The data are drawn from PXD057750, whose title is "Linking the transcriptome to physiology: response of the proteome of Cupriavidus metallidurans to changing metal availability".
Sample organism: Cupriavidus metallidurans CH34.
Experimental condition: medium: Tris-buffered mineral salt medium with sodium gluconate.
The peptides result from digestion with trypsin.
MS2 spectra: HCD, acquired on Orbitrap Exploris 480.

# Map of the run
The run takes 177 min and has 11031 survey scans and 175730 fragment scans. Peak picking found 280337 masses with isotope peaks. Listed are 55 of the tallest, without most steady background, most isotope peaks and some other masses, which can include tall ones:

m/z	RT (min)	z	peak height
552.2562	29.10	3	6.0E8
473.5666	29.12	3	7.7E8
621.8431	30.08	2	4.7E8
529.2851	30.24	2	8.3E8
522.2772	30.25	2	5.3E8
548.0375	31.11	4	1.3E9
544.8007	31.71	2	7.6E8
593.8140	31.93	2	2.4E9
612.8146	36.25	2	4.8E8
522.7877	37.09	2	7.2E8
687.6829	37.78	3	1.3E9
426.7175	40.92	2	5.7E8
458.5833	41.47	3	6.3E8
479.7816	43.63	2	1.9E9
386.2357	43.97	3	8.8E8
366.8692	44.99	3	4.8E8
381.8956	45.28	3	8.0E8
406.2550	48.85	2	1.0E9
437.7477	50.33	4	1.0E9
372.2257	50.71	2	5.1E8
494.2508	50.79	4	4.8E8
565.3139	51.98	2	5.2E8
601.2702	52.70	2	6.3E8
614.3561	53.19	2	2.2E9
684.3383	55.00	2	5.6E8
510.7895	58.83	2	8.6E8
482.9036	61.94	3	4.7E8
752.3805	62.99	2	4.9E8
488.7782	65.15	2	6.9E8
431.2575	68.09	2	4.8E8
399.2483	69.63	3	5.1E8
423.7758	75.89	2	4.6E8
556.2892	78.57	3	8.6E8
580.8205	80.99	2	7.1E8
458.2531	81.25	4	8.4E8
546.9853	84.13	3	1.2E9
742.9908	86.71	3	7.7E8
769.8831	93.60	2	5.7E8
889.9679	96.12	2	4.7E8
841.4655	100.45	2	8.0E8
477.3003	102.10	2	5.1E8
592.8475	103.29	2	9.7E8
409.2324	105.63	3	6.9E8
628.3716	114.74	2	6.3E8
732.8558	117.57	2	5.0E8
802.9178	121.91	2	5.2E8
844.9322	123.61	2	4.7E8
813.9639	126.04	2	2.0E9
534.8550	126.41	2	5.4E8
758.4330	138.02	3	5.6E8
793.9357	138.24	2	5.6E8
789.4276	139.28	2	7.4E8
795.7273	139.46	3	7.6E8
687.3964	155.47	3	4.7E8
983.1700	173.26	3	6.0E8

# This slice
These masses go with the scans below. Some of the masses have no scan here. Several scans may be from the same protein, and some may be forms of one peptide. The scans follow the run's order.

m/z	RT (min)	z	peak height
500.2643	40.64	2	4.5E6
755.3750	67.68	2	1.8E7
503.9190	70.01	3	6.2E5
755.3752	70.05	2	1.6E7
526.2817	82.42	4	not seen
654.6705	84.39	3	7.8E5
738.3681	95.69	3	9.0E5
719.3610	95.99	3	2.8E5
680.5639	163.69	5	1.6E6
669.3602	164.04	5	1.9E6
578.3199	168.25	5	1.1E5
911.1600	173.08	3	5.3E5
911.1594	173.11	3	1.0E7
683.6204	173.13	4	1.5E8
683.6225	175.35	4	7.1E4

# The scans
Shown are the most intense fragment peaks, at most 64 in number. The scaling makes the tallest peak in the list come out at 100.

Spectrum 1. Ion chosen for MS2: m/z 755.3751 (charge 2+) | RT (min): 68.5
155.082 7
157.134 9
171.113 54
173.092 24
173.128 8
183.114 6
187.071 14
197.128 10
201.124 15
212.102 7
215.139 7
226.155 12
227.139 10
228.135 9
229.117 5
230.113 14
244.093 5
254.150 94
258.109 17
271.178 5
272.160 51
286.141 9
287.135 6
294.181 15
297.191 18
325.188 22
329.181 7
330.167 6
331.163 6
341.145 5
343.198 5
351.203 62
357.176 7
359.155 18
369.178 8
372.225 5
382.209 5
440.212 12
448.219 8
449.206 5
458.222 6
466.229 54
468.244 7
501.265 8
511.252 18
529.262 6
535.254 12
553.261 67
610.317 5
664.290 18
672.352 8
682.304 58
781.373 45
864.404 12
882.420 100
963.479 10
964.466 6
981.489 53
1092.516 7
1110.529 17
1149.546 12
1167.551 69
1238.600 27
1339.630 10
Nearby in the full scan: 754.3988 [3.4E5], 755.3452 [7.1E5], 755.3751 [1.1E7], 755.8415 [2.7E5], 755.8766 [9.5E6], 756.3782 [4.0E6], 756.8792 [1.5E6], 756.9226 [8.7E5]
Fragment ions:
ion	m/z
y2 +FK	294.181
y3 +G	351.203
y4 +N[+0.9840]	466.229
y5 +S	553.261
y6 +E	682.304
y7 +V	781.373
y8 +T	882.420
y9 +V	981.489
y10 +E	1110.529
y11 +G	1167.551
y12 +A	1238.600
y13 +T	1339.630
b2 +GL	171.113
b3 +T	272.160
b4 +A	343.198
b6 +GE	529.262
y4-H2O	448.219
y4-NH3	449.206
y5-H2O	535.254
y6-H2O	664.290
y8-H2O	864.404
y9-H2O	963.479
y9-NH3	964.466
y10-H2O	1092.516
y11-H2O	1149.546
b3-H2O	254.150
b4-H2O	325.188
b5-H2O	382.209
b6-H2O	511.252
b7-H2O	610.317
a6	501.265
internal-TA-H2O	155.082
internal-TA	173.092
internal-VT-CO	173.128
internal-VT-H2O	183.114
internal-GE	187.071
internal-LT-H2O	197.128
internal-VT	201.124
internal-TAG-H2O	212.102
internal-LT	215.139
internal-EV	229.117
internal-TAG	230.113
internal-AGE	258.109
internal-GEV	286.141
internal-EVT	330.167
internal-AGEV	357.176
internal-TAGE	359.155
Proposed sequence: GLTAGEVTVESN[+0.9840]GFK, probability 0.99
From: Carboxymethylenebutenolidase (Dienelactone hydrolase) (Rmet_2622, Q1LK27)

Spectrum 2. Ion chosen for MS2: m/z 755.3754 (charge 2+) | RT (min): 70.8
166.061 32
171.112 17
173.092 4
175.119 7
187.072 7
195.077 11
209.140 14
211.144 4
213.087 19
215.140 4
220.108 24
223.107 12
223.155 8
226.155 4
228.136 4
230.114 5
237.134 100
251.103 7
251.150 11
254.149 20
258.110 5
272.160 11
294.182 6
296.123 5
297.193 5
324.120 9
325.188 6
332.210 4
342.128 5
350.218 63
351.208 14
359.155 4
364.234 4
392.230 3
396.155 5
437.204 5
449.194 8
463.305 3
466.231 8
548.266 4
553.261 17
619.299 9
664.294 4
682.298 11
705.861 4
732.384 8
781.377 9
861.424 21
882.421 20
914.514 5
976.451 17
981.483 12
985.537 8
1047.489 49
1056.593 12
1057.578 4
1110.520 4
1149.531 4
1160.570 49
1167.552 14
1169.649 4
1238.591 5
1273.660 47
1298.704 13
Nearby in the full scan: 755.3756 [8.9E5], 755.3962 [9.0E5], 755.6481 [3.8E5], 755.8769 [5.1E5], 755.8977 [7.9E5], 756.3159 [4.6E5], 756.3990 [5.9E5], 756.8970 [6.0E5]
The same precursor as scan 1, but 2 min later. Recurring here: that scan's y5, y6, y7, y8, y9, y10, y11 and y12.
Fragment ions:
ion	m/z
y2 +FK	294.182
y3 +G	351.208
y4 +N[+0.9840]	466.231
y5 +S	553.261
y6 +E	682.298
y7 +V	781.377
y8 +T	882.421
y9 +V	981.483
y10 +E	1110.520
y11 +G	1167.552
y12 +A	1238.591
b2 +GL	171.112
b3 +T	272.160
y4-NH3	449.194
y6-H2O	664.294
y11-H2O	1149.531
b3-H2O	254.149
b4-H2O	325.188
internal-TAG	230.114
internal-AGE	258.110
internal-TAGE	359.155
Proposed sequence: GLTAGEVTVESN[+0.9840]GFK, probability 0.99
From: Carboxymethylenebutenolidase (Dienelactone hydrolase) (Rmet_2622, Q1LK27)

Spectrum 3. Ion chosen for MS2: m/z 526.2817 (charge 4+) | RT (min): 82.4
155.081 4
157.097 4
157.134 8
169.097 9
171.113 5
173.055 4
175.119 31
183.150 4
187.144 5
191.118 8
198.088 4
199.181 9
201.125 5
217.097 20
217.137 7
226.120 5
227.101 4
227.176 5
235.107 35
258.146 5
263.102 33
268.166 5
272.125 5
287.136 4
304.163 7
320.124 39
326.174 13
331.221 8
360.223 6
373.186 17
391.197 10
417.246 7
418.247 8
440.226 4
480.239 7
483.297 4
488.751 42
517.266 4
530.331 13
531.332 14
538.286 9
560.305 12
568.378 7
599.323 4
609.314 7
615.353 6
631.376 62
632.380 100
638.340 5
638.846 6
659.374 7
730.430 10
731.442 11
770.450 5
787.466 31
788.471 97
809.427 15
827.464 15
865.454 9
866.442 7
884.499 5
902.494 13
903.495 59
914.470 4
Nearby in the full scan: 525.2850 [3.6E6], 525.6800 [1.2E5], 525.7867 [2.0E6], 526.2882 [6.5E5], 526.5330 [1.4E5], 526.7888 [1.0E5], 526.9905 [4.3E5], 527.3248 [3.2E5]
Fragment ions:
ion	m/z
y1 +R	175.119
y2 +R	331.221
y7++	440.226
y8++ +P	488.751
y8+++	326.174
y9++ +V	538.286
y11++ +SL	638.340
y15++	865.454
b5	599.323
b8 +VES	914.470
y8-NH3++	480.239
b7-H2O	809.427
a2	217.137
y11++ M+1	638.846
Proposed sequence: MLKPEVESLVPGQTFDRR, probability 0.99
From: Carboxymethylenebutenolidase (Dienelactone hydrolase) (Rmet_2622, Q1LK27)

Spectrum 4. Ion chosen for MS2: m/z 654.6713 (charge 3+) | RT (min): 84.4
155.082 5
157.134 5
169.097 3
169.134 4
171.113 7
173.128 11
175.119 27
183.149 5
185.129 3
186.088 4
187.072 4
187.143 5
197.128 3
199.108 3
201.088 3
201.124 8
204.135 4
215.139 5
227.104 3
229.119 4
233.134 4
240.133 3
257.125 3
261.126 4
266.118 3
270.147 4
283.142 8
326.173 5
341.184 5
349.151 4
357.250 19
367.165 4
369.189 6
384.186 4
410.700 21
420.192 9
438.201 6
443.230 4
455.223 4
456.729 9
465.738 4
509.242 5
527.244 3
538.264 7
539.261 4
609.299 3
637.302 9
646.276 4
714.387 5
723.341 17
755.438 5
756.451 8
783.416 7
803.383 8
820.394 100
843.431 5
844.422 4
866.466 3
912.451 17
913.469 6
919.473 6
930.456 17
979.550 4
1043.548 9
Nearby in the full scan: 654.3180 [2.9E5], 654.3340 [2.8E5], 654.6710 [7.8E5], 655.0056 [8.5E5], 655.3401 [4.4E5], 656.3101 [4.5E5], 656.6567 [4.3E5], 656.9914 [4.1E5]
Fragment ions:
ion	m/z
y1 +R	175.119
y4 +TFD	538.264
y6 +GQ	723.341
y7 +P	820.394
y7++	410.700
y8 +V	919.473
b2 +M[+15.9949]L	261.126
b6	714.387
b7 +E	843.431
b8 +S	930.456
b8++	465.738
b9 +L	1043.548
y3-NH3	420.192
y7-NH3	803.383
b2-CH4SO	197.128
b8-CH4SO	866.466
b8-H2O	912.451
b8-H2O++	456.729
b9-CH4SO	979.550
a2	233.134
internal-PG	155.082
internal-SL-CO	173.128
internal-GQ	186.088
internal-PE-CO	199.108
internal-SL	201.124
internal-PE	227.104
internal-EV	229.119
internal-PGQ	283.142
internal-PEV	326.173
internal-PGQT	384.186
Proposed sequence: M[+15.9949]LKPEVESLVPGQTFDR, probability 0.99
From: Carboxymethylenebutenolidase (Dienelactone hydrolase) (Rmet_2622, Q1LK27)

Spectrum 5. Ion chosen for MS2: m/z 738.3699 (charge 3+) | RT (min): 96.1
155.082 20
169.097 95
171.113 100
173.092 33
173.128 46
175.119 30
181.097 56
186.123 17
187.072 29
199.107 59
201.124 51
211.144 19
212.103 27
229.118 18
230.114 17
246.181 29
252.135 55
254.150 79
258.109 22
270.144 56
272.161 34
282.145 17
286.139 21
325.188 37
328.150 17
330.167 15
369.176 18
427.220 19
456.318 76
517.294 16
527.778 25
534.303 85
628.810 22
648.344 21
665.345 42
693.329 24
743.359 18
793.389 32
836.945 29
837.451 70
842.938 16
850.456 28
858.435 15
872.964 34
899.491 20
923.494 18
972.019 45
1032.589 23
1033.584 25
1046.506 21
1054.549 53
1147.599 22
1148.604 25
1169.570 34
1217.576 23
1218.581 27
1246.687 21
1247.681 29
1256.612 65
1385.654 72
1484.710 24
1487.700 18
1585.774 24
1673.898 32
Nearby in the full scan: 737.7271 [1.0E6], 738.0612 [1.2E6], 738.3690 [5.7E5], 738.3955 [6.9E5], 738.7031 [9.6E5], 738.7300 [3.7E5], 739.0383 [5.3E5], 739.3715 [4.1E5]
Relative to scan 2, the neutral mass is about 703.35 Da heavier. Shared peaks include that scan's b2 and b3. Moved by the same mass: scan 2's y4 to 1169.570 (y9 here), y5 to 1256.612 (y10 here), y6 to 1385.654 (y11 here), y7 to 1484.710 (y12 here), y8 to 1585.774 (y13 here).
Fragment ions:
ion	m/z
y1 +R	175.119
y4 +PVY	534.303
y5 +M	665.345
y9	1169.570
y10 +S	1256.612
y10++	628.810
y11 +E	1385.654
y11++	693.329
y12 +V	1484.710
y13 +T	1585.774
y13++	793.389
b2 +GL	171.113
b3 +T	272.161
b3-H2O	254.150
b4-H2O	325.188
internal-TAG-H2O	212.103
internal-TAG	230.114
internal-AGE	258.109
internal-GEV	286.139
internal-EVT	330.167
Proposed sequence: GLTAGEVTVESNGFK[+58.0055]MPVYR, probability 0.70
From: Carboxymethylenebutenolidase (Dienelactone hydrolase) (Rmet_2622, Q1LK27), if the peptide is right

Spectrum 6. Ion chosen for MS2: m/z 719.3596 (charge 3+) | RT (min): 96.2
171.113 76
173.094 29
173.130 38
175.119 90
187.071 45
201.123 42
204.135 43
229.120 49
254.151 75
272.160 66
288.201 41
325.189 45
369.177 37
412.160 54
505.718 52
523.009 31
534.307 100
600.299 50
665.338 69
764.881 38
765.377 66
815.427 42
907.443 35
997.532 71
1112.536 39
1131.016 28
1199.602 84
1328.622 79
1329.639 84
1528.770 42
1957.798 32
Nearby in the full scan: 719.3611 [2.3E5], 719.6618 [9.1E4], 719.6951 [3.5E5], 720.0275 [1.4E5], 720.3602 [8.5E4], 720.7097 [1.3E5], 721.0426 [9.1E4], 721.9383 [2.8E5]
Against scan 2, this peptide measures about 646.32 Da heavier. The peaks in common include scan 2's b2 and b3. Moved by the same mass: that scan's y3 to 997.532 (y8 here), y4 to 1112.536 (y9 here), y5 to 1199.602 (y10 here), y6 to 1328.622 (y11 here), y8 to 1528.770 (y13 here).
Fragment ions:
ion	m/z
y1 +R	175.119
y4 +PVY	534.307
y5 +M	665.338
y8 +GFK	997.532
y9 +N[+0.9840]	1112.536
y10 +S	1199.602
y10++	600.299
y11 +E	1328.622
y13 +TV	1528.770
y13++	764.881
y16++ +GEV	907.443
b2 +GL	171.113
b3 +T	272.160
b3-H2O	254.151
b4-H2O	325.189
internal-TA	173.094
internal-VT-CO	173.130
internal-GE	187.071
internal-VT	201.123
internal-EV	229.120
y13++ M+1	765.377
Proposed sequence: GLTAGEVTVESN[+0.9840]GFKMPVYR, probability 0.98
From: Carboxymethylenebutenolidase (Dienelactone hydrolase) (Rmet_2622, Q1LK27)

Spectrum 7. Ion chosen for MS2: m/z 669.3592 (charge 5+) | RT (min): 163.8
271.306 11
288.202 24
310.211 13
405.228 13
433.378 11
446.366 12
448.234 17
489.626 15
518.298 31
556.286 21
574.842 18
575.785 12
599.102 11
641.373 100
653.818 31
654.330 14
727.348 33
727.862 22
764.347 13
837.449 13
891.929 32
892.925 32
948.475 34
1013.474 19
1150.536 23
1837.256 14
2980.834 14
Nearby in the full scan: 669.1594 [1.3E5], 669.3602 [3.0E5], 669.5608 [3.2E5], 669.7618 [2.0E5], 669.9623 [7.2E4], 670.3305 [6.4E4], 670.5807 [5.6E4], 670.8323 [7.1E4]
Fragment ions:
ion	m/z
y3 +IC[+57.0215]R	448.234
y8	1013.474
y9 +H	1150.536
y9++	575.785
y11++ +GV	653.818
y12++ +F	727.348
y15++ +SEI	891.929
y16++ +I	948.475
internal-LPV	310.211
Proposed sequence: AQPEGKTNLPVVLVISEIFGVHEHIADIC[+57.0215]R via the M+1 peak, probability 0.60
From: Carboxymethylenebutenolidase (Dienelactone hydrolase) (Rmet_2622, Q1LK27), if the peptide is right

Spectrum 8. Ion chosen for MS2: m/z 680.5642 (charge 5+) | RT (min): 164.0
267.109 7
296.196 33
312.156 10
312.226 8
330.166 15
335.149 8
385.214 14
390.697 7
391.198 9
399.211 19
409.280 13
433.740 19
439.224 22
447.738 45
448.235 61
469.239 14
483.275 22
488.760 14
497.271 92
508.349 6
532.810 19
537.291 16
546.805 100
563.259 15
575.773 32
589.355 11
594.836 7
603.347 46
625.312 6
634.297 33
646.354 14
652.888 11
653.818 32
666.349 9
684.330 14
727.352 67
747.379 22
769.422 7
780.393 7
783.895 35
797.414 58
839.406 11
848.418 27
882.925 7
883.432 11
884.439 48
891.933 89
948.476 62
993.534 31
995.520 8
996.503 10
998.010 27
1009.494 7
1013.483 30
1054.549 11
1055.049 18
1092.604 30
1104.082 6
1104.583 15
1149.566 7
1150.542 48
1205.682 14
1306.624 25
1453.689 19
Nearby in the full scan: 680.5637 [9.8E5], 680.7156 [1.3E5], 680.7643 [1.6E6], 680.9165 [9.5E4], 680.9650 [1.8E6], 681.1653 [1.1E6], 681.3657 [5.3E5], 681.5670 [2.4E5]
Fragment ions:
ion	m/z
y2 +C[+57.0215]R	335.149
y3 +I	448.235
y4 +D	563.259
y5 +A	634.297
y6 +I	747.379
y7 +H	884.439
y8 +E	1013.483
y9 +H	1150.542
y9++	575.773
y10++ +V	625.312
y11 +G	1306.624
y11++	653.818
y12 +F	1453.689
y12++	727.352
y13++ +I	783.895
y14++ +E	848.418
y15++ +S	891.933
y16++ +I	948.476
y17++ +V	998.010
y18++ +L	1054.549
y19++ +V	1104.082
y20+++ +V	769.422
b8	883.432
b9 +L	996.503
b12++ +PVV	646.354
y14-H2O++	839.406
y15-H2O++	882.925
internal-HE	267.109
internal-PVV	296.196
internal-ISE-H2O	312.156
internal-VVL	312.226
internal-ISE	330.166
internal-LPVV	409.280
internal-PEGK[+57.0215]	469.239
internal-PVVLV	508.349
internal-PEGK[+57.0215]TN	684.330
y18++ M+1	1055.049
y19++ M+1	1104.583
Proposed sequence: AQPEGK[+57.0215]TNLPVVLVISEIFGVHEHIADIC[+57.0215]R, probability 0.45 / [+57.0215]-AQPEGKTNLPVVLVISEIFGVHEHIADIC[+57.0215]R, probability 0.20
The doubt is over which residue is modified.
From: Carboxymethylenebutenolidase (Dienelactone hydrolase) (Rmet_2622, Q1LK27), if the peptide is right

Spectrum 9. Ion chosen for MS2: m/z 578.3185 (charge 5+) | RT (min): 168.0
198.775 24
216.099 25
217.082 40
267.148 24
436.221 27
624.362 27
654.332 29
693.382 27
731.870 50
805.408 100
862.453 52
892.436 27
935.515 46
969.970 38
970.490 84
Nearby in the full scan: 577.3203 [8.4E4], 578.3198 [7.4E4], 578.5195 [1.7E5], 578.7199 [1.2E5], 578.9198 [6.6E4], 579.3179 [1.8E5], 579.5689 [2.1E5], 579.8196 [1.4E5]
Fragment ions:
ion	m/z
y10+++	436.221
y12++ +GV	731.870
y13++ +F	805.408
y16++ +SEI	969.970
b2 +TN	216.099
b6	624.362
internal-SE	217.082
Proposed sequence: TNLPVVLVISEIFGVHEHIADIC[+57.0215]RR, probability 0.90
From: Carboxymethylenebutenolidase (Dienelactone hydrolase) (Rmet_2622, Q1LK27)

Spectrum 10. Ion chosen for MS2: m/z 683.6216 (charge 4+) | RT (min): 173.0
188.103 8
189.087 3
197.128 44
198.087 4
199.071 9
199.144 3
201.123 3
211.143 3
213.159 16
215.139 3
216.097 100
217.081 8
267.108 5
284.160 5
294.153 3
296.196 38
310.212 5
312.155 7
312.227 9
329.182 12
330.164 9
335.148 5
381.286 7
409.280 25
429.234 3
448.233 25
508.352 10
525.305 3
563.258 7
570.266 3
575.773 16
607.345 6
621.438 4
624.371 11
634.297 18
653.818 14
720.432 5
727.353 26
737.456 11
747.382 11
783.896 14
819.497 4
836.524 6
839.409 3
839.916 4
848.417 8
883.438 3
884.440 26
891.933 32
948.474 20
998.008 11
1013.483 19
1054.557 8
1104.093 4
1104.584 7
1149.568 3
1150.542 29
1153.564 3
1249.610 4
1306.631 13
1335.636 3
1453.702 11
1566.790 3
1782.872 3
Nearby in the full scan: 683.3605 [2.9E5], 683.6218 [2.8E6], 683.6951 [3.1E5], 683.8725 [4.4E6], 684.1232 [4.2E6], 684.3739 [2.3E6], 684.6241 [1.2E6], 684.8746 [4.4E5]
Against scan 9, the neutral mass is about 156.10 Da lighter. The peaks in common include that scan's b2 and b6. Shifted by that mass, divided by the ion's charge: scan 9's y12++ to 653.818 (y11++ here), y13++ to 727.353 (y12++ here), y16++ to 891.933 (y15++ here).
Fragment ions:
ion	m/z
y2 +C[+57.0215]R	335.148
y3 +I	448.233
y4 +D	563.258
y5 +A	634.297
y6 +I	747.382
y7 +H	884.440
y8 +E	1013.483
y9 +H	1150.542
y9++	575.773
y10 +V	1249.610
y11 +G	1306.631
y11++	653.818
y12 +F	1453.702
y12++	727.353
y13 +I	1566.790
y13++	783.896
y14++ +E	848.417
y15 +S	1782.872
y15++	891.933
y16++ +I	948.474
y17++ +V	998.008
y18++ +L	1054.557
y19++ +V	1104.093
b2 +TN	216.097
b3 +L	329.182
b5 +PV	525.305
b6 +V	624.371
b7 +L	737.456
b8 +V	836.524
y14-H2O++	839.409
b2-H2O	198.087
b2-NH3	199.071
b3-NH3	312.155
b6-NH3	607.345
b7-NH3	720.432
b8-NH3	819.497
a2	188.103
internal-SE-CO	189.087
internal-PV	197.128
internal-VV	199.144
internal-IS	201.123
internal-LP	211.143
internal-VL	213.159
internal-SE	217.081
internal-HE	267.108
internal-GVH	294.153
internal-PVV	296.196
internal-LPV	310.212
internal-VVL	312.227
internal-ISE	330.164
internal-LPVV	409.280
internal-VISE	429.234
internal-PVVLV	508.352
y14-H2O++ M+1	839.916
Proposed sequence: TNLPVVLVISEIFGVHEHIADIC[+57.0215]R, probability 0.99
From: Carboxymethylenebutenolidase (Dienelactone hydrolase) (Rmet_2622, Q1LK27)

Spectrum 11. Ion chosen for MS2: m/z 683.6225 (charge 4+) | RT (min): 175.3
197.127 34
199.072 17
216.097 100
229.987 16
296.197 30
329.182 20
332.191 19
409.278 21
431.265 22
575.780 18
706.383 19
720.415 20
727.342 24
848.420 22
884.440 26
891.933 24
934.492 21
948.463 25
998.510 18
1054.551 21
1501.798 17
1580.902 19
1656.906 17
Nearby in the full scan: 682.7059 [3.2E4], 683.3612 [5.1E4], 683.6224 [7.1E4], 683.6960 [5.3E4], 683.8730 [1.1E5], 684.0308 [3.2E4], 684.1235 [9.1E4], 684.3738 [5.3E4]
The same precursor as scan 10, but 2 min later. Recurring here: scan 10's b3, y7, y9++, y12++, y14++, y15++, y16++ and y18++.
Fragment ions:
ion	m/z
y7	884.440
y9++ +HE	575.780
y12++ +FGV	727.342
y14++ +EI	848.420
y15++ +S	891.933
y16++ +I	948.463
y18++ +LV	1054.551
b2 +TN	216.097
b3 +L	329.182
b2-NH3	199.072
b7-NH3	720.415
internal-PV	197.127
internal-PVV	296.197
internal-LPVV	409.278
Proposed sequence: TNLPVVLVISEIFGVHEHIADIC[+57.0215]R, probability 0.90
From: Carboxymethylenebutenolidase (Dienelactone hydrolase) (Rmet_2622, Q1LK27)

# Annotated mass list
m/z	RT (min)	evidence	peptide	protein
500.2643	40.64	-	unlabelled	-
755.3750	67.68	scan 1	GLTAGEVTVESN[+0.9840]GFK	Carboxymethylenebutenolidase (Dienelactone hydrolase) (Q1LK27)
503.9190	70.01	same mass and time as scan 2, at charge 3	GLTAGEVTVESN[+0.9840]GFK	Carboxymethylenebutenolidase (Dienelactone hydrolase) (Q1LK27)
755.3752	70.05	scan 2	GLTAGEVTVESN[+0.9840]GFK	Carboxymethylenebutenolidase (Dienelactone hydrolase) (Q1LK27)
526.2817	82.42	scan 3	MLKPEVESLVPGQTFDRR	Carboxymethylenebutenolidase (Dienelactone hydrolase) (Q1LK27)
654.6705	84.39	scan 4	M[+15.9949]LKPEVESLVPGQTFDR	Carboxymethylenebutenolidase (Dienelactone hydrolase) (Q1LK27)
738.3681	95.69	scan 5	GLTAGEVTVESNGFK[+58.0055]MPVYR (uncertain)	Carboxymethylenebutenolidase (Dienelactone hydrolase) (Q1LK27), if the peptide is right
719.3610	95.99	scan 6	GLTAGEVTVESN[+0.9840]GFKMPVYR	Carboxymethylenebutenolidase (Dienelactone hydrolase) (Q1LK27)
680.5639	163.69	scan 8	AQPEGK[+57.0215]TNLPVVLVISEIFGVHEHIADIC[+57.0215]R (only a guess)	Carboxymethylenebutenolidase (Dienelactone hydrolase) (Q1LK27), if the peptide is right
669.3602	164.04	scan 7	AQPEGKTNLPVVLVISEIFGVHEHIADIC[+57.0215]R via the M+1 peak (uncertain)	Carboxymethylenebutenolidase (Dienelactone hydrolase) (Q1LK27), if the peptide is right
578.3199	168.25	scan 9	TNLPVVLVISEIFGVHEHIADIC[+57.0215]RR	Carboxymethylenebutenolidase (Dienelactone hydrolase) (Q1LK27)
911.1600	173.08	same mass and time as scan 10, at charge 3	TNLPVVLVISEIFGVHEHIADIC[+57.0215]R	Carboxymethylenebutenolidase (Dienelactone hydrolase) (Q1LK27)
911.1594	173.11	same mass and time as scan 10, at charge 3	TNLPVVLVISEIFGVHEHIADIC[+57.0215]R	Carboxymethylenebutenolidase (Dienelactone hydrolase) (Q1LK27)
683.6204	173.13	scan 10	TNLPVVLVISEIFGVHEHIADIC[+57.0215]R	Carboxymethylenebutenolidase (Dienelactone hydrolase) (Q1LK27)
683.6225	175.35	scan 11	TNLPVVLVISEIFGVHEHIADIC[+57.0215]R	Carboxymethylenebutenolidase (Dienelactone hydrolase) (Q1LK27)

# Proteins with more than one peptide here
- Scans 1, 2, 3, 4, 6, 9, 10 and 11: 6 peptides of Carboxymethylenebutenolidase (Dienelactone hydrolase) (Rmet_2622, Q1LK27). These scans cover residues 1-18, 47-66 and 73-97 of its 291 residues. Scans 5, 7 and 8 may belong here too.